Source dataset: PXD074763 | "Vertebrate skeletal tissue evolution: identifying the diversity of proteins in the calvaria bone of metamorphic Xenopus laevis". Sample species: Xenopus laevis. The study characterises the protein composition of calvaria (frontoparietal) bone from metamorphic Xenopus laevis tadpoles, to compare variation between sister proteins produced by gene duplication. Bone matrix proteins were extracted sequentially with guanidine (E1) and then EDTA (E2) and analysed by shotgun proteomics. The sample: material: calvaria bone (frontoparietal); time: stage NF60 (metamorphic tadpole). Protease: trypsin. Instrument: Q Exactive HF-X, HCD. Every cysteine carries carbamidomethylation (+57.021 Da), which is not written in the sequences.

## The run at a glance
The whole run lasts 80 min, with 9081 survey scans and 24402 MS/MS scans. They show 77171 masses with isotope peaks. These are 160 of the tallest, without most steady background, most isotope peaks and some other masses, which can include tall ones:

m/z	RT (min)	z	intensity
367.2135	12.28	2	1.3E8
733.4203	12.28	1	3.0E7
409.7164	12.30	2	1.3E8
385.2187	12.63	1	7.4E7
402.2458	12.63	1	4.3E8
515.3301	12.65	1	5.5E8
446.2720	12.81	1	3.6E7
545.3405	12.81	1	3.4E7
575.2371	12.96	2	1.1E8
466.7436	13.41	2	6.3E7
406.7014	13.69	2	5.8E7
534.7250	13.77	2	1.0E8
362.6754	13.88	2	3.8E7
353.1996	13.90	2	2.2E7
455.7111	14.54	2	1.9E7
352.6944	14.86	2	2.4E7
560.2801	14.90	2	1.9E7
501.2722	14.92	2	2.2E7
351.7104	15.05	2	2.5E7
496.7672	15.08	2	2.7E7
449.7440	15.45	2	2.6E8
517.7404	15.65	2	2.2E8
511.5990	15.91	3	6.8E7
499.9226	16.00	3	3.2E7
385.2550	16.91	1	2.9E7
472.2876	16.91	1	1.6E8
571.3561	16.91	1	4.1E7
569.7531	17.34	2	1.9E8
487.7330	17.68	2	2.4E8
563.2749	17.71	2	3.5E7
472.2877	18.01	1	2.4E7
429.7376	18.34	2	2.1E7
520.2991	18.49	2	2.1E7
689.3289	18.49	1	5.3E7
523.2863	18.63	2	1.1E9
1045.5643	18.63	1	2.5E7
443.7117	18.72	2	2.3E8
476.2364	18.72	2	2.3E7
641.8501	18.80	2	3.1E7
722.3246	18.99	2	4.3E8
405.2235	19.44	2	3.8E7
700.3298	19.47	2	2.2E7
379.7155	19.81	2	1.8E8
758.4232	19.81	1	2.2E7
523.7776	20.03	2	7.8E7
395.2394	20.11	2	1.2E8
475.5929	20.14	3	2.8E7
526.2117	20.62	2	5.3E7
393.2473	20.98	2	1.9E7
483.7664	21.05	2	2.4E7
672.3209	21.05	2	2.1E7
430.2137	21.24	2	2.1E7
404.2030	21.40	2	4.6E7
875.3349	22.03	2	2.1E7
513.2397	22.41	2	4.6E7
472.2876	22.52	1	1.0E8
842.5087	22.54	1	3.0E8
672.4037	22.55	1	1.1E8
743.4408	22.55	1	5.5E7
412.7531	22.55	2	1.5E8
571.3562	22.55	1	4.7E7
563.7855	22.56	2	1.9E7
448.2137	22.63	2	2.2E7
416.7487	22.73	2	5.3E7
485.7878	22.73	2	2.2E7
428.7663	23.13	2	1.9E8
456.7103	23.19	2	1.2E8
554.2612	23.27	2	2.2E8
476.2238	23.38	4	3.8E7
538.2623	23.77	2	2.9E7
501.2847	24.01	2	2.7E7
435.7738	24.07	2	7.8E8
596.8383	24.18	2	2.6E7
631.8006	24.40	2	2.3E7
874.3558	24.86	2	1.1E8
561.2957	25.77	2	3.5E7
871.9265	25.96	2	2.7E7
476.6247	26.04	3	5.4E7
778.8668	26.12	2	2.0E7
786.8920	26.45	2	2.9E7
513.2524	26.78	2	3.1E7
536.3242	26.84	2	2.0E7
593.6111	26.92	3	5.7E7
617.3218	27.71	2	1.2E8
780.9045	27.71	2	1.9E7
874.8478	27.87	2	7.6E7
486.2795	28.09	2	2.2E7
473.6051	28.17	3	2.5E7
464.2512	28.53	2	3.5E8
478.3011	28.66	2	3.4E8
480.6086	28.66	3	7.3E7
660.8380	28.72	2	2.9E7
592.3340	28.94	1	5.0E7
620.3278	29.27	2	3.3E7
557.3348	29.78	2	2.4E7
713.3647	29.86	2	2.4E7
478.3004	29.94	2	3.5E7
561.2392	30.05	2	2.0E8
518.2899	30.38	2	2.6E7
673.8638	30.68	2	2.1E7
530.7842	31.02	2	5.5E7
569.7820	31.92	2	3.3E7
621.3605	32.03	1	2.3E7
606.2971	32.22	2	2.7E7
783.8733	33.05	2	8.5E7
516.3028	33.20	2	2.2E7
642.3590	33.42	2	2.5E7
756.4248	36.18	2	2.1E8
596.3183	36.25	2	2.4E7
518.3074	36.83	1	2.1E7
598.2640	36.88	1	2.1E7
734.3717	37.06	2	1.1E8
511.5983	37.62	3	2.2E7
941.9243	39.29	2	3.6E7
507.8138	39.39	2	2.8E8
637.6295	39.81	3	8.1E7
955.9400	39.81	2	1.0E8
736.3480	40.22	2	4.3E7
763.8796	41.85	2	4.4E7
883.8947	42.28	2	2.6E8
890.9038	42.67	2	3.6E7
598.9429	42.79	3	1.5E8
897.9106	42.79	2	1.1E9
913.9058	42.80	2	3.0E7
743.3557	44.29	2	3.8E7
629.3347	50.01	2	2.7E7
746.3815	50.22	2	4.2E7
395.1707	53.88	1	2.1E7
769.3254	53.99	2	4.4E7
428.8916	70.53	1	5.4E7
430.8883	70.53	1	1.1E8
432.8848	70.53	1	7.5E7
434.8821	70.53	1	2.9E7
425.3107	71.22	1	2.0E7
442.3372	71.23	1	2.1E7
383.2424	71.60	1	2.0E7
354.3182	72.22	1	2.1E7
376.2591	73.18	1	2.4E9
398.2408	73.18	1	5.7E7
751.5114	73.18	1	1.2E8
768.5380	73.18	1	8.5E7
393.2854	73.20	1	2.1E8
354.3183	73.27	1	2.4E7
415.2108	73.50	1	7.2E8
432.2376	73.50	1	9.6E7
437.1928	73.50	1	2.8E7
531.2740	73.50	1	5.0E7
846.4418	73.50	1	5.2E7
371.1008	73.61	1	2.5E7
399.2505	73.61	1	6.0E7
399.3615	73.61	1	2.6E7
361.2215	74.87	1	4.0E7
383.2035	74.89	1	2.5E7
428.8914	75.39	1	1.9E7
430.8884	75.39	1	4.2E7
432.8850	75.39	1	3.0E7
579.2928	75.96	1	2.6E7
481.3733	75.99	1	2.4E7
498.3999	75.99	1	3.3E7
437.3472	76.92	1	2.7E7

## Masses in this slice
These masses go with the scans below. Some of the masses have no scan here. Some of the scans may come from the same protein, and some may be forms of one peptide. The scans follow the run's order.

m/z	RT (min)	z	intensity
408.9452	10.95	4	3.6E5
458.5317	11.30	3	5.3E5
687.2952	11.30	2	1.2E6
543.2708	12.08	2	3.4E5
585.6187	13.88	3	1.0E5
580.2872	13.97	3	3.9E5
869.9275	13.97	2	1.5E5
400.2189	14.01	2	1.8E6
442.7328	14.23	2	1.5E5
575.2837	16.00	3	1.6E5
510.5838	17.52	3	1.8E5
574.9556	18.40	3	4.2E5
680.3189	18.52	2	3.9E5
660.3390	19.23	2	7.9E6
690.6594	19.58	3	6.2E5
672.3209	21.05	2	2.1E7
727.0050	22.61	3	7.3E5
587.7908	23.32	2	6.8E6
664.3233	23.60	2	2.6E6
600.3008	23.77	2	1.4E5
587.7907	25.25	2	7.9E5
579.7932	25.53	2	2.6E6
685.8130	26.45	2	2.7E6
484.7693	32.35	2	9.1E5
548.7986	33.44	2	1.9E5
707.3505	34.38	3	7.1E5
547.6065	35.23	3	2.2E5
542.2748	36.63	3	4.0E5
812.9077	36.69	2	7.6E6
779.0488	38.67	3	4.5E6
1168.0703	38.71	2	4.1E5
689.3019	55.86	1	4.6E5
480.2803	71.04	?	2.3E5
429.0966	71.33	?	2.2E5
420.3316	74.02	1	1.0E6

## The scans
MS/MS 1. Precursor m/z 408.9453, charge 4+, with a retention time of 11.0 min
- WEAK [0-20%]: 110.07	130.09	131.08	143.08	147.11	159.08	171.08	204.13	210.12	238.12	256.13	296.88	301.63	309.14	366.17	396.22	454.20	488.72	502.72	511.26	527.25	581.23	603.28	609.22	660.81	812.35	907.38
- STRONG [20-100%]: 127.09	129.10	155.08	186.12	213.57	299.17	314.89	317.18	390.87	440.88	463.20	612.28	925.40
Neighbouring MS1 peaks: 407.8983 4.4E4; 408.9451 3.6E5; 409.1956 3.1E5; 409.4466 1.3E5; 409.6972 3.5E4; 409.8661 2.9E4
Peak annotations:
147.11 y1 +K
204.13 y2 +G
317.18 y3 +P[Oxidation]
511.26 y5 +GH
812.35 y8 +GED
925.40 y9 +P[Oxidation]
463.20 y9++
309.14 y9+++
527.25 y10++ +K
612.28 y12++ +P[Oxidation]G
660.81 y13++ +P
440.88 y13+++
155.08 b2 +GP
256.13 b3 +T
129.10 y1-H2O
130.09 y1-NH3
186.12 y2-H2O
299.17 y3-H2O
907.38 y9-H2O
454.20 y9-H2O++
603.28 y12-H2O++
238.12 b3-H2O
127.09 a2
131.08 internal-TG-CO
143.08 internal-P[Oxidation]G-CO
159.08 internal-TG
171.08 internal-P[Oxidation]G
396.22 internal-PP[Oxidation]GK
609.22 internal-P[Oxidation]GEDGH
110.07 imm H
Best match: GPTGPP[Oxidation]GKP[Oxidation]GEDGHP[Oxidation]GK, 70% or something else, 30%
Source protein: Fibrillar collagen NC1 domain-containing protein (XELAEV_18032976mg, A0A974HDI8), if the peptide is right

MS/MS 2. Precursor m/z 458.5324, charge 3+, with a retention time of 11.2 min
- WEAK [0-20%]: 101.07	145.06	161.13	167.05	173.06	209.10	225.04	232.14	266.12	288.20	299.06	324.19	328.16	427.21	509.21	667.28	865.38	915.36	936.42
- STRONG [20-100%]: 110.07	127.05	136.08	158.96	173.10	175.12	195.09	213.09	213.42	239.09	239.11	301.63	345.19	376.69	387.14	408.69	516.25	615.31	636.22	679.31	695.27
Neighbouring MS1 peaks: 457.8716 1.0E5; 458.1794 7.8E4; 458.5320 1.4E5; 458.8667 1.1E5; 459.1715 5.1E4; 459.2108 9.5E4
Peak annotations:
175.12 y1 +R
232.14 y2 +G
345.19 y3 +P[Oxidation]
173.10 y3++
516.25 y5 +GN
679.31 y6 +Y
865.38 y8 +GE
936.42 y9 +A
173.06 b2 +GD
509.21 b6
695.27 b8 +GE
915.36 b10 +YG
328.16 y3-NH3
145.06 a2
667.28 a8
195.09 internal-GH
209.10 internal-HA
266.12 internal-AGH
110.07 imm H
136.08 imm Y
Best match: GDAGHAGEYGNP[Oxidation]GR, 90%
Source protein: Fibrillar collagen NC1 domain-containing protein (XELAEV_18032976mg, A0A974HDI8)

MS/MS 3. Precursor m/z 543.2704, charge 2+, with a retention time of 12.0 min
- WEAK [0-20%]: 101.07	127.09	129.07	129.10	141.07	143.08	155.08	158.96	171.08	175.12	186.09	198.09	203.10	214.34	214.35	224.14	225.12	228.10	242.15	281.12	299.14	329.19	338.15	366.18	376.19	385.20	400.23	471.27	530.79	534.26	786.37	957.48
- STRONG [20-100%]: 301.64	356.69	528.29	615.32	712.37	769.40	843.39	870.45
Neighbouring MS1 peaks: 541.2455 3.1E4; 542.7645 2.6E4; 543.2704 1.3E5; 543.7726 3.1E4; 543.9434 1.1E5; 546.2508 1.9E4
Peak annotations:
175.12 y1 +R
329.19 y3 +GP
400.23 y4 +A
471.27 y5 +A
528.29 y6 +G
615.32 y7 +S
712.37 y8 +P
356.69 y8++
769.40 y9 +G
385.20 y9++
870.45 y10 +T
957.48 y11 +S
129.07 b2 +AG
376.19 y9-H2O++
198.09 b3-H2O
299.14 b4-H2O
101.07 a2
534.26 p-H2O++
127.09 internal-GP-CO
143.08 internal-AA
155.08 internal-GP
Best match: AGSTGPSGAAGPR, 99%
Source protein: Fibrillar collagen NC1 domain-containing protein (XELAEV_18032976mg, A0A974HDI8)

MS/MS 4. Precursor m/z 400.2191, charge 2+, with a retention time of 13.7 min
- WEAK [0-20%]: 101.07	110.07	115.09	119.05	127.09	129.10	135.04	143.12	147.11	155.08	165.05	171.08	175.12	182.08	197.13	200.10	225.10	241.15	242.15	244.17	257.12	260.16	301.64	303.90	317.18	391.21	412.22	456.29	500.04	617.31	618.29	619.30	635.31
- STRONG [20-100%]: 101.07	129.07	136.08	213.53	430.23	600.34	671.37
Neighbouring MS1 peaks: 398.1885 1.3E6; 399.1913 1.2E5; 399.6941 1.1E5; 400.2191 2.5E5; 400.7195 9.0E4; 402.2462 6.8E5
Peak annotations:
147.11 y1 +K
260.16 y2 +P[Oxidation]
317.18 y3 +G
430.23 y4 +P[Oxidation]
600.34 y6 +GI
671.37 y7 +A
129.07 b2 +GA
200.10 b3 +A
257.12 b4 +G
129.10 y1-H2O
242.15 y2-H2O
412.22 y4-H2O
635.31 b8-H2O
101.07 a2
391.21 p-H2O++
171.08 internal-P[Oxidation]G
Best match: GAAGIP[Oxidation]GP[Oxidation]K, 75% or something else, 25%
Source protein: Fibrillar collagen NC1 domain-containing protein (XELAEV_18032976mg, A0A974HDI8), if the peptide is right

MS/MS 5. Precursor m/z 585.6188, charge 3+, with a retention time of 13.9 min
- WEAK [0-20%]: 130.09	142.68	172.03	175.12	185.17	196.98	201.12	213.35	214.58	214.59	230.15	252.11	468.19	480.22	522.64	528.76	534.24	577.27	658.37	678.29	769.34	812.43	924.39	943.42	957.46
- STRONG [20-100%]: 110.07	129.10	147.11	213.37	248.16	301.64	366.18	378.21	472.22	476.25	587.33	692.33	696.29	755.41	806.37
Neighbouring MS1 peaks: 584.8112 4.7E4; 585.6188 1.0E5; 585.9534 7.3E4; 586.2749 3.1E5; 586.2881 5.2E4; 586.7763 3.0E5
Peak annotations:
175.12 y1 +R
587.33 y6
658.37 y7 +A
755.41 y8 +P
378.21 y8++
812.43 y9 +G
769.34 b8
943.42 b10 +SS
472.22 b10++
Best match: KGP[Oxidation]NGEP[Oxidation]GSSGPAGNAGIR, 35% or something else, 65%
Source protein: Fibrillar collagen NC1 domain-containing protein (XELAEV_18032976mg, A0A974HDI8), if the peptide is right

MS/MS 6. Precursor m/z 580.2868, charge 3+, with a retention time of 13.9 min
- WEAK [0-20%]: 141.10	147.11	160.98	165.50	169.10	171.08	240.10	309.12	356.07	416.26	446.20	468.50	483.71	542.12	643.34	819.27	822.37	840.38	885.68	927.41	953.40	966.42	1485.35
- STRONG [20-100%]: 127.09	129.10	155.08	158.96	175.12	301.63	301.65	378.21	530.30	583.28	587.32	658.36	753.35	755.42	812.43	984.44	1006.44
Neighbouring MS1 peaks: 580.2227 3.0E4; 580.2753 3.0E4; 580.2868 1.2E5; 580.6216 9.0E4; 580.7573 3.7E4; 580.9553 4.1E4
Peak annotations:
175.12 y1 +R
416.26 y4 +AGI
530.30 y5 +N
587.32 y6 +G
658.36 y7 +A
755.42 y8 +P
378.21 y8++
812.43 y9 +G
583.28 b6
753.35 b8 +P[Oxidation]G
840.38 b9 +S
927.41 b10 +S
984.44 b11 +G
169.10 b2-NH3
822.37 b9-H2O
966.42 b11-H2O
483.71 b11-H2O++
127.09 internal-GP-CO
155.08 internal-GP
171.08 internal-P[Oxidation]G
Best match: KGPNGEP[Oxidation]GSSGPAGNAGIR, 75% or something else, 25%
Source protein: Fibrillar collagen NC1 domain-containing protein (XELAEV_18032976mg, A0A974HDI8), if the peptide is right

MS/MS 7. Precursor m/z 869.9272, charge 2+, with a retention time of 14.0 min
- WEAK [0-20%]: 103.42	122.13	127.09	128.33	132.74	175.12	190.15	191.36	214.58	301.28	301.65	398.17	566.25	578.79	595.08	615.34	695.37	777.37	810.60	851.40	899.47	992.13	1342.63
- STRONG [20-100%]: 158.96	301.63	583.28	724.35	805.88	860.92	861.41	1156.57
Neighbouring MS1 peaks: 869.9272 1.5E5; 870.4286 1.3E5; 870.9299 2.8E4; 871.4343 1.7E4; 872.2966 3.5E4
Peak annotations:
175.12 y1 +R
899.47 y10
1156.57 y13 +P[Oxidation]GS
578.79 y13++
1342.63 y15 +GE
777.37 y17++ +PN
805.88 y18++ +G
583.28 b6
566.25 b6-NH3
860.92 p-H2O++
861.41 p-NH3++
398.17 internal-PNGE
Best match: KGPNGEP[Oxidation]GSSGPAGNAGIR, 40% or something else, 60%
Source protein: Fibrillar collagen NC1 domain-containing protein (XELAEV_18032976mg, A0A974HDI8), if the peptide is right

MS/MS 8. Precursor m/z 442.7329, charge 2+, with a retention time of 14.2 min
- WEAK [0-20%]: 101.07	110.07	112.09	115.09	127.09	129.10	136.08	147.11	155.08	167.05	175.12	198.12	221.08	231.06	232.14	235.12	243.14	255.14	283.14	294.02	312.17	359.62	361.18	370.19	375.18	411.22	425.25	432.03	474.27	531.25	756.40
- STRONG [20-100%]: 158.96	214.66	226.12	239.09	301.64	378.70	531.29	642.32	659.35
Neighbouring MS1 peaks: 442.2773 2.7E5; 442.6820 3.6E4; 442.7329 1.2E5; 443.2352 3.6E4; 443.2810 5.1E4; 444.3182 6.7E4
Peak annotations:
175.12 y1 +R
232.14 y2 +G
361.18 y3 +E
474.27 y4 +L
531.29 y5 +G
659.35 y6 +Q
756.40 y7 +P
378.70 y7++
226.12 b3 +AGP
642.32 y6-NH3
370.19 y7-NH3++
101.07 a2
198.12 a3
127.09 internal-GP-CO
155.08 internal-GP
283.14 internal-GPQ
112.09 imm R-NH3
Best match: AGPQGLEGR, 50% or AGPQGIEGR, 50%
Source protein: Fibrillar collagen NC1 domain-containing protein (XELAEV_18032976mg, A0A974HDI8)

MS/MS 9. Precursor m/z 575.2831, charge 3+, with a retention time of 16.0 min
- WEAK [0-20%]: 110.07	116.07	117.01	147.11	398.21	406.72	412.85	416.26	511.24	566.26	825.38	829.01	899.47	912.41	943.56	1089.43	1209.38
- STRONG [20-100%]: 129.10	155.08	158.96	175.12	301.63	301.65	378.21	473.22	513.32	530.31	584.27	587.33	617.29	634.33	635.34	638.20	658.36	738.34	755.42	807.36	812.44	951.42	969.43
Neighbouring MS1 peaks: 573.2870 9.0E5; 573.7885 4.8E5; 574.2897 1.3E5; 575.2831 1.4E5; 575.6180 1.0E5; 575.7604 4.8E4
Peak annotations:
175.12 y1 +R
416.26 y4 +AGI
530.31 y5 +N
587.33 y6 +G
658.36 y7 +A
755.42 y8 +P
378.21 y8++
812.44 y9 +G
406.72 y9++
899.47 y10 +S
398.21 b4
584.27 b6 +GE
738.34 b8 +PG
825.38 b9 +S
912.41 b10 +S
969.43 b11 +G
566.26 b6-H2O
807.36 b9-H2O
951.42 b11-H2O
155.08 internal-GP
Best match: KGPN[Deamidated]GEPGSSGPAGNAGIR, 95%
Source protein: Fibrillar collagen NC1 domain-containing protein (XELAEV_18032976mg, A0A974HDI8)

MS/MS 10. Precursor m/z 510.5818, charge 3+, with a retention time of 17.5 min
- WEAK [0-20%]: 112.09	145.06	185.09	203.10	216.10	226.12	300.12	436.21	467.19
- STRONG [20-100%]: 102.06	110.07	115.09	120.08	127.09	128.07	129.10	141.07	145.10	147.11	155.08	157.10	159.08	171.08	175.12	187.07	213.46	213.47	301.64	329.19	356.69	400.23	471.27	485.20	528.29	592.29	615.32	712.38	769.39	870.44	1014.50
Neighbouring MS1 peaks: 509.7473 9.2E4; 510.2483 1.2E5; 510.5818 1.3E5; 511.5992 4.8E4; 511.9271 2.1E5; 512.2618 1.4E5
Peak annotations:
175.12 y1 +R
329.19 y3 +GP
400.23 y4 +A
471.27 y5 +A
528.29 y6 +G
615.32 y7 +S
712.38 y8 +P
356.69 y8++
769.39 y9 +G
870.44 y10 +T
1014.50 y12 +GS
187.07 b2 +GE
159.08 a2
127.09 internal-GP-CO
145.06 internal-GS
155.08 internal-GP
157.10 internal-PS-CO
185.09 internal-PS
216.10 internal-GSA
226.12 internal-AGP
102.06 imm E
112.09 imm R-NH3
Best match: GEIGSAGSTGPSGAAGPR with an M+1 precursor, 90%
Source protein: Fibrillar collagen NC1 domain-containing protein (XELAEV_18032976mg, A0A974HDI8)

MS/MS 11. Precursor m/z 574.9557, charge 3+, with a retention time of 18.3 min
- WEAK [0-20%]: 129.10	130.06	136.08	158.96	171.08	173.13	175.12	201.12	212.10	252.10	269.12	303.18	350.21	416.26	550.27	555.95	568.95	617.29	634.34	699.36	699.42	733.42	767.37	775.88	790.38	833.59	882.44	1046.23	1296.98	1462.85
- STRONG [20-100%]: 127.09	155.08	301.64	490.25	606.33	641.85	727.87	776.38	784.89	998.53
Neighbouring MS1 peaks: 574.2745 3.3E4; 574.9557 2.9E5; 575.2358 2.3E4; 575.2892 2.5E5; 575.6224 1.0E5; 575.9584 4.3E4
Peak annotations:
175.12 y1 +R
303.18 y3 +GA
416.26 y4 +L
699.42 y7 +P[Oxidation]GL
350.21 y7++
998.53 y10 +P[Oxidation]GE
606.33 y12++ +GR
641.85 y13++ +A
699.36 y14++ +D
727.87 y15++ +G
784.89 y16++ +N
555.95 y17+++ +P
155.08 b2 +GP
269.12 b3 +N
775.88 y16-H2O++
776.38 y16-NH3++
252.10 b3-NH3
127.09 a2
568.95 p-H2O+++
171.08 internal-P[Oxidation]G
212.10 internal-PN
Best match: GPNGDAGRP[Oxidation]GEP[Oxidation]GLLGAR, 70% or something else, 30%
Source protein: Fibrillar collagen NC1 domain-containing protein (XELAEV_18032976mg, A0A974HDI8), if the peptide is right

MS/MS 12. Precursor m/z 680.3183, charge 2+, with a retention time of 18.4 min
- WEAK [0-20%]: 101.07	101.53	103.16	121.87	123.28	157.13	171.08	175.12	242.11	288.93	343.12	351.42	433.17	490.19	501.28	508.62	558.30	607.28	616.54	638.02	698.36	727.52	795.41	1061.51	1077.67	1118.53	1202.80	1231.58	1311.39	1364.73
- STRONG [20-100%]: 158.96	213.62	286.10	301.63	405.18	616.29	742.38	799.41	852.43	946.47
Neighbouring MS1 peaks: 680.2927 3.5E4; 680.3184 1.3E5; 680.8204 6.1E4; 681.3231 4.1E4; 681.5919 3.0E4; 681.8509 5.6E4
Peak annotations:
175.12 y1 +R
501.28 y5
558.30 y6 +G
742.38 y8 +P[Oxidation]A
799.41 y9 +G
946.47 y10 +F
1061.51 y11 +D
1118.53 y12 +G
1231.58 y13 +P[Oxidation]
616.29 y13++
242.11 b3 +GAP[Oxidation]
607.28 y13-H2O++
101.07 a2
171.08 internal-P[Oxidation]G
286.10 internal-P[Oxidation]GD
433.17 internal-P[Oxidation]GDF
490.19 internal-P[Oxidation]GDFG
Best match: GAP[Oxidation]GDFGP[Oxidation]AGPAGTR, 75% or something else, 25%
Source protein: Fibrillar collagen NC1 domain-containing protein (XELAEV_18032976mg, A0A974HDI8), if the peptide is right

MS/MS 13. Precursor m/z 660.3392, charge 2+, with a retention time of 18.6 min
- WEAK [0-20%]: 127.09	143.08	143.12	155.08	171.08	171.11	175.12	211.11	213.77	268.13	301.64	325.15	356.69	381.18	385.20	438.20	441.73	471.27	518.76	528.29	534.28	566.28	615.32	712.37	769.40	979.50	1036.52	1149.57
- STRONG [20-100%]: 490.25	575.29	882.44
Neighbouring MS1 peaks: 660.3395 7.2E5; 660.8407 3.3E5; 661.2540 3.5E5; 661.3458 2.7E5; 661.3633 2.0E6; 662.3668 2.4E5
Peak annotations:
175.12 y1 +R
471.27 y5
528.29 y6 +G
615.32 y7 +S
712.37 y8 +P
356.69 y8++
769.40 y9 +G
385.20 y9++
882.44 y10 +P[Oxidation]
441.73 y10++
979.50 y11 +P
490.25 y11++
1036.52 y12 +G
518.76 y12++
1149.57 y13 +P[Oxidation]
575.29 y13++
171.11 b2 +GI
566.28 y13-H2O++
143.12 a2
127.09 internal-GP-CO
143.08 internal-P[Oxidation]G-CO
155.08 internal-GP
171.08 internal-P[Oxidation]G
211.11 internal-PP[Oxidation]
268.13 internal-P[Oxidation]GP
325.15 internal-GPP[Oxidation]G
381.18 internal-P[Oxidation]GPP[Oxidation]
438.20 internal-P[Oxidation]GPP[Oxidation]G
Best match: GIP[Oxidation]GPP[Oxidation]GPSGPAGAR, 90%
Source protein: Fibrillar collagen NC1 domain-containing protein (XELAEV_18032976mg, A0A974HDI8)

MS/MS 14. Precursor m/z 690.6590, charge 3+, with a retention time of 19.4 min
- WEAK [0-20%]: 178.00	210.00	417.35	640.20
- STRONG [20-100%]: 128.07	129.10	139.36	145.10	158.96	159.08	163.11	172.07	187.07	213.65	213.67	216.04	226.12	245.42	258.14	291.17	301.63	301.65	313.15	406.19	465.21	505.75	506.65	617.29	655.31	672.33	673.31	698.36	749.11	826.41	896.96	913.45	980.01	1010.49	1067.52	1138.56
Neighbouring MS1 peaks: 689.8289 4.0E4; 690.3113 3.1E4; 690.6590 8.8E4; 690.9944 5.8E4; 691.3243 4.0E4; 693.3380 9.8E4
Peak annotations:
698.36 y7
826.41 y9 +GA
913.45 y10 +S
1010.49 y11 +P
505.75 y11++
1067.52 y12 +G
1138.56 y13 +A
187.07 b2 +GE
129.10 y1-H2O
465.21 b6-H2O
159.08 a2
226.12 internal-AGP
313.15 internal-PAGS
Best match: GEAGPAGSTGFAGPSGAAGH[Oxidation]NGVK, 35% or something else, 65%
Source protein: Fibrillar collagen NC1 domain-containing protein (XELAEV_18032976mg, A0A974HDI8), if the peptide is right

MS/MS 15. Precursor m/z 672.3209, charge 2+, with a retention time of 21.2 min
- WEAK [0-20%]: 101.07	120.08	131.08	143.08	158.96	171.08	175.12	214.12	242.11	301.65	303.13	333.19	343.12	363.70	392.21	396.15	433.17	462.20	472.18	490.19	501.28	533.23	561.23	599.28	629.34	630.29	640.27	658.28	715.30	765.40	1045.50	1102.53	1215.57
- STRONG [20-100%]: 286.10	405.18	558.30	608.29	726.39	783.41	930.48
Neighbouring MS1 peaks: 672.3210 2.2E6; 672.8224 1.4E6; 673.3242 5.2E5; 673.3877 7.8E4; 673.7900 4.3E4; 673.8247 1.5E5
Peak annotations:
175.12 y1 +R
333.19 y3 +GT
501.28 y5 +PA
558.30 y6 +G
629.34 y7 +A
726.39 y8 +P
363.70 y8++
783.41 y9 +G
392.21 y9++
930.48 y10 +F
1045.50 y11 +D
1102.53 y12 +G
1215.57 y13 +P[Oxidation]
608.29 y13++
242.11 b3 +GAP[Oxidation]
561.23 b6 +GDF
715.30 b8 +GP
765.40 y9-H2O
599.28 y13-H2O++
396.15 b5-H2O
101.07 a2
214.12 a3
533.23 a6
143.08 internal-P[Oxidation]G-CO
171.08 internal-P[Oxidation]G
286.10 internal-P[Oxidation]GD
433.17 internal-P[Oxidation]GDF
490.19 internal-P[Oxidation]GDFG
120.08 imm F
Best match: GAP[Oxidation]GDFGPAGPAGTR, 90%
Source protein: Fibrillar collagen NC1 domain-containing protein (XELAEV_18032976mg, A0A974HDI8)

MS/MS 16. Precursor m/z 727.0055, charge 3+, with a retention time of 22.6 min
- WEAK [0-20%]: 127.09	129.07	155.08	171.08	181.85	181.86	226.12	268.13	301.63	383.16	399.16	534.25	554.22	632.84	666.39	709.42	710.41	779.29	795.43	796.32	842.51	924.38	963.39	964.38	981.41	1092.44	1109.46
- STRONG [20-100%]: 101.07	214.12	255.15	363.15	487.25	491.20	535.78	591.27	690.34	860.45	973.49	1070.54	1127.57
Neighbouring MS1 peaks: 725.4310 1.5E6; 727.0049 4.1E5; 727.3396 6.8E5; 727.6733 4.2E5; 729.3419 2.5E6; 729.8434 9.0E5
Peak annotations:
534.25 y5
591.27 y6 +G
690.34 y7 +V
860.45 y9 +GL
973.49 y10 +P[Oxidation]
487.25 y10++
1070.54 y11 +P
535.78 y11++
1127.57 y12 +G
129.07 b2 +GA
796.32 b9
924.38 b11 +GA
1109.46 b13 +QG
779.29 b9-NH3
1092.44 b13-NH3
101.07 a2
127.09 internal-GP-CO
155.08 internal-GP
171.08 internal-P[Oxidation]G
268.13 internal-P[Oxidation]GP
383.16 internal-P[Oxidation]GPD
554.22 internal-P[Oxidation]GPDGN
Best match: GAP[Oxidation]GPDGNNGAQGPP[Oxidation]GLVGNTGDK, 30% or GAPGP[Oxidation]DGNNGAQGPP[Oxidation]GLVGNTGDK, 10% or something else, 60%
Source protein: Fibrillar collagen NC1 domain-containing protein (XELAEV_18032976mg, A0A974HDI8), if the peptide is right

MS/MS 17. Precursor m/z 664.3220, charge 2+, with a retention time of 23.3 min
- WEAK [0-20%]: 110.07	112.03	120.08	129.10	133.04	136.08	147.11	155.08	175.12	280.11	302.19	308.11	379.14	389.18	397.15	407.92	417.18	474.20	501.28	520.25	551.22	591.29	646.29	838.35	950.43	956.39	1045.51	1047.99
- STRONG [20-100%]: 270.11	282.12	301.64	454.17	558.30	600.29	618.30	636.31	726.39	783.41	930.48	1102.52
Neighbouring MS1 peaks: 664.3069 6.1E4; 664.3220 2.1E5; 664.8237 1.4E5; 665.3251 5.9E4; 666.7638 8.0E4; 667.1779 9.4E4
Compared with scan 15, this peptide measures about 16.00 Da lighter. Recurring here: scan 15's y1, y5, y6, y8, y9, y10, y11 and y12. Moved by the same mass, divided by the ion's charge: that scan's y13++ to 600.29.
Peak annotations:
175.12 y1 +R
501.28 y5
558.30 y6 +G
726.39 y8 +PA
783.41 y9 +G
930.48 y10 +F
1045.51 y11 +D
1102.52 y12 +G
600.29 y13++ +P
591.29 y13-H2O++
155.08 internal-PG
270.11 internal-PGD
417.18 internal-PGDF
474.20 internal-PGDFG
120.08 imm F
Best match: GAPGDFGPAGPAGTR, 99%
Source protein: Fibrillar collagen NC1 domain-containing protein (XELAEV_18032976mg, A0A974HDI8)

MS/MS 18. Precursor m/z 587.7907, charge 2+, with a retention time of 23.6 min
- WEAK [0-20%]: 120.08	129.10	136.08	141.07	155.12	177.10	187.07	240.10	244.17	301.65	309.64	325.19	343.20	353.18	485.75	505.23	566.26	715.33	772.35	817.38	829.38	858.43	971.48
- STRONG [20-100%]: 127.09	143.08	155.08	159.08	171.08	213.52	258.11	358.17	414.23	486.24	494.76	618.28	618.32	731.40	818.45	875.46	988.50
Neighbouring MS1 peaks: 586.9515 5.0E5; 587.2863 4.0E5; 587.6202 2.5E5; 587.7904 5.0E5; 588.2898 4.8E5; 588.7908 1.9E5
Peak annotations:
244.17 y2 +PK
414.23 y4 +P[Oxidation]G
618.32 y6 +GF
731.40 y7 +I
875.46 y9 +GS
988.50 y10 +P[Oxidation]
494.76 y10++
187.07 b2 +GE
129.10 y1-H2O
858.43 y9-NH3
971.48 y10-NH3
485.75 y10-H2O++
486.24 y10-NH3++
159.08 a2
127.09 internal-GP-CO
143.08 internal-P[Oxidation]G-CO
155.08 internal-GP
171.08 internal-P[Oxidation]G
240.10 internal-P[Oxidation]GS-H2O
258.11 internal-P[Oxidation]GS
120.08 imm F
Best match: GEP[Oxidation]GSIGFP[Oxidation]GPK, 75% or something else, 25%
Source protein: Fibrillar collagen NC1 domain-containing protein (XELAEV_18032976mg, A0A974HDI8), if the peptide is right

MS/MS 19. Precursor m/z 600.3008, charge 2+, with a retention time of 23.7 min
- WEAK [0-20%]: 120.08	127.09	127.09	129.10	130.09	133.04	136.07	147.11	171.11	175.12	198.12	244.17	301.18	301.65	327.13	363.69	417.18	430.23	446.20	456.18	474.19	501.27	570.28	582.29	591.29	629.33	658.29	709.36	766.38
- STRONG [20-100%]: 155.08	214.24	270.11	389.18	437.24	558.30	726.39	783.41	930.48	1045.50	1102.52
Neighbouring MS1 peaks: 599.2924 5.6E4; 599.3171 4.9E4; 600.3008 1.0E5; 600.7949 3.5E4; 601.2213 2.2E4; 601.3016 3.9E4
Relative to scan 17, this peptide measures about 128.04 Da lighter. Shared peaks include that scan's y1, y5, y6, y8, y9, y10, y11 and y12.
Peak annotations:
175.12 y1 +R
501.27 y5
558.30 y6 +G
629.33 y7 +A
726.39 y8 +P
363.69 y8++
783.41 y9 +G
930.48 y10 +F
1045.50 y11 +D
1102.52 y12 +G
155.08 b2 +PG
270.11 b3 +D
417.18 b4 +F
474.19 b5 +G
709.36 y8-NH3
766.38 y9-NH3
456.18 b5-H2O
127.09 a2
389.18 a4
446.20 a5
591.29 p-H2O++
120.08 imm F
Best match: PGDFGPAGPAGTR, 90%
Source protein: Fibrillar collagen NC1 domain-containing protein (XELAEV_18032976mg, A0A974HDI8)

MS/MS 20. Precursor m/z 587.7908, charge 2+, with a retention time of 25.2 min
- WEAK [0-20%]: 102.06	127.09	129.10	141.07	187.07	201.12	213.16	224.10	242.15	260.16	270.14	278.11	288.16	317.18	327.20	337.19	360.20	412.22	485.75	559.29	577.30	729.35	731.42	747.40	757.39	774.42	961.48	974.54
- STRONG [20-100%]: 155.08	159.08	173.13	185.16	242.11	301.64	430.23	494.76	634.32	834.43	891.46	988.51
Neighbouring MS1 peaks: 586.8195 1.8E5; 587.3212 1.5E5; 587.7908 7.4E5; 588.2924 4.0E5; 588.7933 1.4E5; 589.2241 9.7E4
Peak annotations:
260.16 y2 +P[Oxidation]K
317.18 y3 +G
430.23 y4 +P[Oxidation]
577.30 y5 +F
634.32 y6 +G
747.40 y7 +I
834.43 y8 +S
891.46 y9 +G
988.51 y10 +P
494.76 y10++
187.07 b2 +GE
129.10 y1-H2O
242.15 y2-H2O
412.22 y4-H2O
485.75 y10-H2O++
159.08 a2
127.09 internal-PG-CO
155.08 internal-PG
173.13 internal-SI-CO
201.12 internal-SI
224.10 internal-PGS-H2O
242.11 internal-PGS
559.29 internal-PGSIGF
102.06 imm E
Best match: GEPGSIGFP[Oxidation]GP[Oxidation]K, 75% or something else, 25%
Source protein: Fibrillar collagen NC1 domain-containing protein (XELAEV_18032976mg, A0A974HDI8), if the peptide is right

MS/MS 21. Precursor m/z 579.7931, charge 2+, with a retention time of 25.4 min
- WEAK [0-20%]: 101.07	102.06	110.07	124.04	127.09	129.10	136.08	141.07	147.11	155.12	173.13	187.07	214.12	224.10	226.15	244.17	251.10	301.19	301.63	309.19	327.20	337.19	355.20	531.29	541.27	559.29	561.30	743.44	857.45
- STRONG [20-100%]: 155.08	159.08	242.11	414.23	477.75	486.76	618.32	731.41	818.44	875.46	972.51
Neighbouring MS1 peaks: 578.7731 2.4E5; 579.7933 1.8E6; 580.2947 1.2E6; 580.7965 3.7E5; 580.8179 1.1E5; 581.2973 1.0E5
Peak annotations:
147.11 y1 +K
244.17 y2 +P
301.19 y3 +G
414.23 y4 +P[Oxidation]
561.30 y5 +F
618.32 y6 +G
731.41 y7 +I
818.44 y8 +S
875.46 y9 +G
972.51 y10 +P
486.76 y10++
187.07 b2 +GE
129.10 y1-H2O
226.15 y2-H2O
857.45 y9-H2O
477.75 y10-H2O++
159.08 a2
127.09 internal-PG-CO
155.08 internal-PG
224.10 internal-PGS-H2O
242.11 internal-PGS
355.20 internal-PGSI
559.29 internal-PGSIGF
102.06 imm E
Best match: GEPGSIGFP[Oxidation]GPK, 90%
Source protein: Fibrillar collagen NC1 domain-containing protein (XELAEV_18032976mg, A0A974HDI8)

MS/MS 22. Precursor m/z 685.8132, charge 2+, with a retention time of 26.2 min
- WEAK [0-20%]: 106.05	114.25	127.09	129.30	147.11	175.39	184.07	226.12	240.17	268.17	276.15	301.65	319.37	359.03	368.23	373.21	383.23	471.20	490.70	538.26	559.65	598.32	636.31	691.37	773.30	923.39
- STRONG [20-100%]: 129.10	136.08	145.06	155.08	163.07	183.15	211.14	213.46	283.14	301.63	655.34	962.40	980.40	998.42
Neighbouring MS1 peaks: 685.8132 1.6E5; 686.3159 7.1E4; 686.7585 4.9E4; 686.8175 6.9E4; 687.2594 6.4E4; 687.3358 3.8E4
Peak annotations:
106.05 y1 +S
163.07 y2 +G
276.15 y3 +I
373.21 y4 +P
598.32 y7 +PAG
655.34 y8 +G
145.06 b2 +GS
773.30 b10
998.42 b13 +PAG
923.39 b12-H2O
980.40 b13-H2O
226.12 internal-GPA
268.17 internal-GPI
283.14 internal-GPAG
Best match: GSDGSGGPTGPAGPIGS, 90%
Source protein: Fibrillar collagen NC1 domain-containing protein (XELAEV_18032976mg, A0A974HDI8)

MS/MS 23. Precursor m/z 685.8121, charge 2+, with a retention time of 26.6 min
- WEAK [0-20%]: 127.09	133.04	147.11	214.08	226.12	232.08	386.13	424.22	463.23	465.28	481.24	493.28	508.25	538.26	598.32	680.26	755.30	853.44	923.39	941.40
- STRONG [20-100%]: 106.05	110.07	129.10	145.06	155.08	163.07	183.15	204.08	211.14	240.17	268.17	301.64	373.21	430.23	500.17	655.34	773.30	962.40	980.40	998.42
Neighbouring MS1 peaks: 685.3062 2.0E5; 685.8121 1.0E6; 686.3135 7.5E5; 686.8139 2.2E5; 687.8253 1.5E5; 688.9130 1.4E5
Same precursor as scan 22 and at about the same time. Recurring here: that scan's b2, b10, b13, y1, y2, y4, y7 and y8.
Peak annotations:
106.05 y1 +S
163.07 y2 +G
373.21 y4 +PI
430.23 y5 +G
598.32 y7 +PA
655.34 y8 +G
853.44 y10 +PT
145.06 b2 +GS
773.30 b10
941.40 b12 +PA
998.42 b13 +G
386.13 b5-H2O
500.17 b7-H2O
755.30 b10-H2O
923.39 b12-H2O
980.40 b13-H2O
127.09 internal-GP-CO
155.08 internal-GP
183.15 internal-PI-CO
211.14 internal-PI
226.12 internal-GPA
268.17 internal-GPI
424.22 internal-PTGPA
481.24 internal-PTGPAG
493.28 internal-PAGPIG
Best match: GSDGSGGPTGPAGPIGS, 99%
Source protein: Fibrillar collagen NC1 domain-containing protein (XELAEV_18032976mg, A0A974HDI8)

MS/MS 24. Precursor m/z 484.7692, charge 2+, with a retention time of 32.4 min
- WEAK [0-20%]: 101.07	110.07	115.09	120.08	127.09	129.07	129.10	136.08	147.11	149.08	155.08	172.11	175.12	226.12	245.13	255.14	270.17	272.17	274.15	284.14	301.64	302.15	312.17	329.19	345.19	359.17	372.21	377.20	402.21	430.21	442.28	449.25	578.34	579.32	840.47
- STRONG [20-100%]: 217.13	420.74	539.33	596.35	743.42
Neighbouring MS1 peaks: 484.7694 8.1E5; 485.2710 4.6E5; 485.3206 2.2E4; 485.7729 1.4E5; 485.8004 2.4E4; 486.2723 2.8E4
Peak annotations:
175.12 y1 +R
272.17 y2 +P
329.19 y3 +G
442.28 y4 +L
539.33 y5 +P
270.17 y5++
596.35 y6 +G
743.42 y7 +F
372.21 y7++
840.47 y8 +P
420.74 y8++
449.25 y9++ +G
129.07 b2 +AG
226.12 b3 +P
430.21 b5 +FG
255.14 y2-NH3
312.17 y3-NH3
579.32 y6-NH3
101.07 a2
402.21 a5
127.09 internal-GP-CO
155.08 internal-GP
217.13 internal-PF-CO
245.13 internal-PF
302.15 internal-GPF
359.17 internal-GPFG
120.08 imm F
Best match: AGPFGPLGPR, 99%
Source protein: Fibrillar collagen NC1 domain-containing protein (XELAEV_18032976mg, A0A974HDI8)

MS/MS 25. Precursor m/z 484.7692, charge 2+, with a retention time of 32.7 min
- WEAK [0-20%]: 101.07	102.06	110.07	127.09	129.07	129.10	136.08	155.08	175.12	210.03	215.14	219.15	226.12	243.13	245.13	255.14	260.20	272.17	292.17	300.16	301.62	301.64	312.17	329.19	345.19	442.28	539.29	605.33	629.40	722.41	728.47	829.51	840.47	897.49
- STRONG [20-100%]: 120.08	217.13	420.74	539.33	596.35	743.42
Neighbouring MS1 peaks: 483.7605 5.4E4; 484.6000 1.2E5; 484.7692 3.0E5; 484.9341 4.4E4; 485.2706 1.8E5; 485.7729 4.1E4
Same precursor as scan 24 and at about the same time. The peaks in common include scan 24's y2, y3, y4, y5, y6, y7, y8 and y8++.
Peak annotations:
175.12 y1 +R
272.17 y2 +P
329.19 y3 +G
442.28 y4 +L
539.33 y5 +P
596.35 y6 +G
743.42 y7 +F
840.47 y8 +P
420.74 y8++
897.49 y9 +G
129.07 b2 +AG
226.12 b3 +P
255.14 y2-NH3
312.17 y3-NH3
101.07 a2
127.09 internal-GP-CO
155.08 internal-GP
217.13 internal-PF-CO
245.13 internal-PF
120.08 imm F
Best match: AGPFGPLGPR, 99%
Source protein: Fibrillar collagen NC1 domain-containing protein (XELAEV_18032976mg, A0A974HDI8)

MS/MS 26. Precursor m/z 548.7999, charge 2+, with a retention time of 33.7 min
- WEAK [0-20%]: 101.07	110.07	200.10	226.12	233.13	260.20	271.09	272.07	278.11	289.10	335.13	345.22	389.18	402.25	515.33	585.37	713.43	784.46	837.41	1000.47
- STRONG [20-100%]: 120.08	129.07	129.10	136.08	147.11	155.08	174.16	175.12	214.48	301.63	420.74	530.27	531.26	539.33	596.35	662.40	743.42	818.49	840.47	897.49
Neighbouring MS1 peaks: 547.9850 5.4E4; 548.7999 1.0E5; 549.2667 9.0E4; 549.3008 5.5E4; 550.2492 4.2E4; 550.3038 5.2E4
Relative to scan 24, this peptide measures about 128.06 Da heavier. Recurring here: scan 24's y1, y5, y6, y7, y8 and y8++.
Peak annotations:
175.12 y1 +R
539.33 y5
596.35 y6 +G
743.42 y7 +F
840.47 y8 +P
420.74 y8++
897.49 y9 +G
129.07 b2 +GA
200.10 b3 +A
101.07 a2
226.12 internal-AGP
120.08 imm F
Best match: GAAGPFGPLGPR, 99%
Source protein: Fibrillar collagen NC1 domain-containing protein (XELAEV_18032976mg, A0A974HDI8)

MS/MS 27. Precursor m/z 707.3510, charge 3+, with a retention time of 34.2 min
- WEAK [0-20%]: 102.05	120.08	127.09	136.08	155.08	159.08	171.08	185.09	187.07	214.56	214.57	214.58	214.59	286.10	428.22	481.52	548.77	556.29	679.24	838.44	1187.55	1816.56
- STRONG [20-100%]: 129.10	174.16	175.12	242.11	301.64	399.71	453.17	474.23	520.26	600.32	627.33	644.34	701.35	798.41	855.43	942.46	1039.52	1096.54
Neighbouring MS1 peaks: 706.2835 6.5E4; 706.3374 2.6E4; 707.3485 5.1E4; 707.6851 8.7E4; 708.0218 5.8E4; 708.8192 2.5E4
Peak annotations:
175.12 y1 +R
474.23 y4 +P[Oxidation]GE
644.34 y6 +GI
701.35 y7 +G
798.41 y8 +P
399.71 y8++
855.43 y9 +G
428.22 y9++
942.46 y10 +S
1039.52 y11 +P
520.26 y11++
1096.54 y12 +G
548.77 y12++
187.07 b2 +GE
159.08 a2
127.09 internal-GP-CO
155.08 internal-GP
171.08 internal-P[Oxidation]G
185.09 internal-PS
242.11 internal-P[Oxidation]GA
102.05 imm E
Best match: GEP[Oxidation]GAAGLNGALGPSGPGGIP[Oxidation]GER, 35% or something else, 65%
Source protein: Fibrillar collagen NC1 domain-containing protein (XELAEV_18032976mg, A0A974HDI8), if the peptide is right

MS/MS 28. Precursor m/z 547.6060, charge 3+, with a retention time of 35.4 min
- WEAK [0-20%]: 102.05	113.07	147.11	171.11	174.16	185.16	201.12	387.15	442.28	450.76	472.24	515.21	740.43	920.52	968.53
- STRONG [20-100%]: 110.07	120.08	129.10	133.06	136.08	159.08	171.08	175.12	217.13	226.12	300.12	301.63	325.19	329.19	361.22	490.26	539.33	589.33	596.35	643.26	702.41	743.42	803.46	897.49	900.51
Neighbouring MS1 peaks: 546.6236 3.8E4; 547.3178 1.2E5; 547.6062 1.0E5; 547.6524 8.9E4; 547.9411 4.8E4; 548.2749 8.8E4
Against scan 26, the neutral mass is about 544.21 Da heavier. Shared peaks include that scan's y1, y5, y6, y7 and y9.
Peak annotations:
175.12 y1 +R
329.19 y3 +GP
442.28 y4 +L
539.33 y5 +P
596.35 y6 +G
743.42 y7 +F
897.49 y9 +GP
968.53 y10 +A
159.08 b2 +GT
226.12 internal-AGP
300.12 internal-P[Oxidation]GE
325.19 internal-GPLG
387.15 internal-P[Oxidation]GES
515.21 internal-P[Oxidation]GESGA
102.05 imm E
120.08 imm F
Best match: GTP[Oxidation]GESGAAGPFGPLGPR, 65% or something else, 35%
Source protein: Fibrillar collagen NC1 domain-containing protein (XELAEV_18032976mg, A0A974HDI8), if the peptide is right

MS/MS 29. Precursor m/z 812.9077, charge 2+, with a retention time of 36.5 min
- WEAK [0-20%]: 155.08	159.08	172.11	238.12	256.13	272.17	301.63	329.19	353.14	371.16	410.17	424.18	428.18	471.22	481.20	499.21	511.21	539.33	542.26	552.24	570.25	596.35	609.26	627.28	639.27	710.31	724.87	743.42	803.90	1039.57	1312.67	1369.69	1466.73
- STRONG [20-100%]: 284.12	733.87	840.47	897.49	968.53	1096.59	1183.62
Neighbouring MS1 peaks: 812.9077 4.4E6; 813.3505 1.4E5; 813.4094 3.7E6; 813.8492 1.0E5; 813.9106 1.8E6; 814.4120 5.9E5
Relative to scan 26, the neutral mass is about 528.22 Da heavier. Recurring here: scan 26's y5, y6, y7, y8 and y9.
Peak annotations:
272.17 y2 +PR
329.19 y3 +G
539.33 y5 +PL
596.35 y6 +G
743.42 y7 +F
840.47 y8 +P
897.49 y9 +G
968.53 y10 +A
1039.57 y11 +A
1096.59 y12 +G
1183.62 y13 +S
1312.67 y14 +E
1369.69 y15 +G
1466.73 y16 +P
733.87 y16++
159.08 b2 +GT
256.13 b3 +P
724.87 y16-H2O++
238.12 b3-H2O
424.18 b5-H2O
511.21 b6-H2O
639.27 b8-H2O
710.31 b9-H2O
803.90 p-H2O++
155.08 internal-PG
284.12 internal-PGE
371.16 internal-PGES
428.18 internal-PGESG
499.21 internal-PGESGA
Best match: GTPGESGAAGPFGPLGPR, 99%
Source protein: Fibrillar collagen NC1 domain-containing protein (XELAEV_18032976mg, A0A974HDI8)

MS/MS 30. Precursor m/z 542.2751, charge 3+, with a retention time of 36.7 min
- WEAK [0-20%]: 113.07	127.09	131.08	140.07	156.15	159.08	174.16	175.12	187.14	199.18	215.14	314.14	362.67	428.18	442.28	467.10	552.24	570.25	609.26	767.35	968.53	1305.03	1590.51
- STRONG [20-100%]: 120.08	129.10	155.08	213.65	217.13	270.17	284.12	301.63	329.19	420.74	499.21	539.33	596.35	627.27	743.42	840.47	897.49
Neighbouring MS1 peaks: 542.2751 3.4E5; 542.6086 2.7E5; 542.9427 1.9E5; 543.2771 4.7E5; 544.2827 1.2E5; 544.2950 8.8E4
The same neutral mass as scan 29, at another charge and at about the same time. Shared peaks include that scan's b2, y3, y5, y6, y7, y8, y9 and y10.
Peak annotations:
175.12 y1 +R
329.19 y3 +GP
442.28 y4 +L
539.33 y5 +P
270.17 y5++
596.35 y6 +G
743.42 y7 +F
840.47 y8 +P
420.74 y8++
897.49 y9 +G
968.53 y10 +A
159.08 b2 +GT
131.08 a2
127.09 internal-PG-CO
155.08 internal-PG
284.12 internal-PGE
428.18 internal-PGESG
499.21 internal-PGESGA
120.08 imm F
Best match: GTPGESGAAGPFGPLGPR, 99%
Source protein: Fibrillar collagen NC1 domain-containing protein (XELAEV_18032976mg, A0A974HDI8)

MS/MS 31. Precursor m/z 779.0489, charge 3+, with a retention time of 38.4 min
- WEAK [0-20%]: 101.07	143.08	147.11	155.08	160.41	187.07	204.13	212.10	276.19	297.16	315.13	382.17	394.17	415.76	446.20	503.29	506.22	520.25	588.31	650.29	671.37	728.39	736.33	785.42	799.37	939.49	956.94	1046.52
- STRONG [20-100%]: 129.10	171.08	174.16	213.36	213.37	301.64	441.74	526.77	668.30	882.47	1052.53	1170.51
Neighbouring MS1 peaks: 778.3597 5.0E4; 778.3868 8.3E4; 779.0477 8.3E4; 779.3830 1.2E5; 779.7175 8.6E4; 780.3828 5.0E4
Peak annotations:
147.11 y1 +K
204.13 y2 +G
503.29 y5 +GEL
671.37 y7 +PA
728.39 y8 +G
785.42 y9 +G
882.47 y10 +P
441.74 y10++
939.49 y11 +G
1052.53 y12 +P[Oxidation]
526.77 y12++
187.07 b2 +GE
315.13 b3 +Q
668.30 b8
1170.51 b13
129.10 y1-H2O
650.29 b8-H2O
143.08 internal-P[Oxidation]G-CO
155.08 internal-GP
171.08 internal-P[Oxidation]G
212.10 internal-GPG
297.16 internal-PAGA
382.17 internal-P[Oxidation]GPGG
446.20 internal-P[Oxidation]GFQ
101.07 imm Q
Best match: GEQGPAGAP[Oxidation]GFQGLP[Oxidation]GPGGPAGELGK, 70% or something else, 30%
Source protein: Fibrillar collagen NC1 domain-containing protein (XELAEV_18032976mg, A0A974HDI8), if the peptide is right

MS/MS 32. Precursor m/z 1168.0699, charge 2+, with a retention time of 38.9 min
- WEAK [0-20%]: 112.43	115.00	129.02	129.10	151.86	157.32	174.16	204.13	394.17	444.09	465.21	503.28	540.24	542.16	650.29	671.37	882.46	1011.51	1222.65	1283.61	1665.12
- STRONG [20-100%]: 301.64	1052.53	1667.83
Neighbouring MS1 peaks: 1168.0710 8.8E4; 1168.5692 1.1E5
Peak annotations:
204.13 y2 +GK
503.28 y5 +GEL
671.37 y7 +PA
882.46 y10 +PGG
1052.53 y12 +P[Oxidation]G
1222.65 y14 +GL
1667.83 y18
540.24 b6
1283.61 b14
129.10 y1-H2O
650.29 b8-H2O
Best match: GEQGPAGAP[Oxidation]GFQGLP[Oxidation]GPGGPAGELGK, 35% or something else, 65%
Source protein: Fibrillar collagen NC1 domain-containing protein (XELAEV_18032976mg, A0A974HDI8), if the peptide is right

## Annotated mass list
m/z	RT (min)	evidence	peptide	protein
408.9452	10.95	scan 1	GPTGPP[Oxidation]GKP[Oxidation]GEDGHP[Oxidation]GK (uncertain)	Fibrillar collagen NC1 domain-containing protein (A0A974HDI8), if the peptide is right
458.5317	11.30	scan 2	GDAGHAGEYGNP[Oxidation]GR	Fibrillar collagen NC1 domain-containing protein (A0A974HDI8)
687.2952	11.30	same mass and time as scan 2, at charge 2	GDAGHAGEYGNP[Oxidation]GR	Fibrillar collagen NC1 domain-containing protein (A0A974HDI8)
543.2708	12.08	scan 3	AGSTGPSGAAGPR	Fibrillar collagen NC1 domain-containing protein (A0A974HDI8)
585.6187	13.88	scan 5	KGP[Oxidation]NGEP[Oxidation]GSSGPAGNAGIR (only a guess)	Fibrillar collagen NC1 domain-containing protein (A0A974HDI8), if the peptide is right
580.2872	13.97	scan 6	KGPNGEP[Oxidation]GSSGPAGNAGIR (uncertain)	Fibrillar collagen NC1 domain-containing protein (A0A974HDI8), if the peptide is right
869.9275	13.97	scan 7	KGPNGEP[Oxidation]GSSGPAGNAGIR (only a guess)	Fibrillar collagen NC1 domain-containing protein (A0A974HDI8), if the peptide is right
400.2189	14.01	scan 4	GAAGIP[Oxidation]GP[Oxidation]K (uncertain)	Fibrillar collagen NC1 domain-containing protein (A0A974HDI8), if the peptide is right
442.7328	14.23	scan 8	AGPQGLEGR (I or L uncertain)	Fibrillar collagen NC1 domain-containing protein (A0A974HDI8)
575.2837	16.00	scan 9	KGPN[Deamidated]GEPGSSGPAGNAGIR	Fibrillar collagen NC1 domain-containing protein (A0A974HDI8)
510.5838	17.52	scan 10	GEIGSAGSTGPSGAAGPR with an M+1 precursor	Fibrillar collagen NC1 domain-containing protein (A0A974HDI8)
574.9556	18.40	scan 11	GPNGDAGRP[Oxidation]GEP[Oxidation]GLLGAR (uncertain)	Fibrillar collagen NC1 domain-containing protein (A0A974HDI8), if the peptide is right
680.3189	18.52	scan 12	GAP[Oxidation]GDFGP[Oxidation]AGPAGTR (uncertain)	Fibrillar collagen NC1 domain-containing protein (A0A974HDI8), if the peptide is right
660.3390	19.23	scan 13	GIP[Oxidation]GPP[Oxidation]GPSGPAGAR	Fibrillar collagen NC1 domain-containing protein (A0A974HDI8)
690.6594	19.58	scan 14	GEAGPAGSTGFAGPSGAAGH[Oxidation]NGVK (only a guess)	Fibrillar collagen NC1 domain-containing protein (A0A974HDI8), if the peptide is right
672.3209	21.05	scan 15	GAP[Oxidation]GDFGPAGPAGTR	Fibrillar collagen NC1 domain-containing protein (A0A974HDI8)
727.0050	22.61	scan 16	GAP[Oxidation]GPDGNNGAQGPP[Oxidation]GLVGNTGDK (only a guess)	Fibrillar collagen NC1 domain-containing protein (A0A974HDI8), if the peptide is right
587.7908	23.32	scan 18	GEP[Oxidation]GSIGFP[Oxidation]GPK (uncertain)	Fibrillar collagen NC1 domain-containing protein (A0A974HDI8), if the peptide is right
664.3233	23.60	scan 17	GAPGDFGPAGPAGTR	Fibrillar collagen NC1 domain-containing protein (A0A974HDI8)
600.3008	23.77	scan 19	PGDFGPAGPAGTR	Fibrillar collagen NC1 domain-containing protein (A0A974HDI8)
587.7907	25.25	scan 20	GEPGSIGFP[Oxidation]GP[Oxidation]K (uncertain)	Fibrillar collagen NC1 domain-containing protein (A0A974HDI8), if the peptide is right
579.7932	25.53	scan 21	GEPGSIGFP[Oxidation]GPK	Fibrillar collagen NC1 domain-containing protein (A0A974HDI8)
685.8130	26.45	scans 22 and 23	GSDGSGGPTGPAGPIGS	Fibrillar collagen NC1 domain-containing protein (A0A974HDI8)
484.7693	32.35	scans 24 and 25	AGPFGPLGPR	Fibrillar collagen NC1 domain-containing protein (A0A974HDI8)
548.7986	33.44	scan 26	GAAGPFGPLGPR	Fibrillar collagen NC1 domain-containing protein (A0A974HDI8)
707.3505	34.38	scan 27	GEP[Oxidation]GAAGLNGALGPSGPGGIP[Oxidation]GER (only a guess)	Fibrillar collagen NC1 domain-containing protein (A0A974HDI8), if the peptide is right
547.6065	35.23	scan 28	GTP[Oxidation]GESGAAGPFGPLGPR (uncertain)	Fibrillar collagen NC1 domain-containing protein (A0A974HDI8), if the peptide is right
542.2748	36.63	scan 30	GTPGESGAAGPFGPLGPR	Fibrillar collagen NC1 domain-containing protein (A0A974HDI8)
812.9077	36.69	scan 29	GTPGESGAAGPFGPLGPR	Fibrillar collagen NC1 domain-containing protein (A0A974HDI8)
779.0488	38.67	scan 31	GEQGPAGAP[Oxidation]GFQGLP[Oxidation]GPGGPAGELGK (uncertain)	Fibrillar collagen NC1 domain-containing protein (A0A974HDI8), if the peptide is right
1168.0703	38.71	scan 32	GEQGPAGAP[Oxidation]GFQGLP[Oxidation]GPGGPAGELGK (only a guess)	Fibrillar collagen NC1 domain-containing protein (A0A974HDI8), if the peptide is right
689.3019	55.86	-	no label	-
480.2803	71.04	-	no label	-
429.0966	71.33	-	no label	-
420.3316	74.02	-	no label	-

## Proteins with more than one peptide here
- Scans 2, 3, 8, 9, 10, 13, 15, 17, 19, 21, 22, 23, 24, 25, 26, 29 and 30: 13 peptides of Fibrillar collagen NC1 domain-containing protein (XELAEV_18032976mg, A0A974HDI8). These scans cover residues 243-259, 273-290, 336-350, 389-407, 476-484, 495-506, 582-596, 600-617 and 666-679 of its 1371 residues. Scans 1, 4, 5, 6, 7, 11, 12, 14, 16, 18, 20, 27, 28, 31 and 32 may belong here too.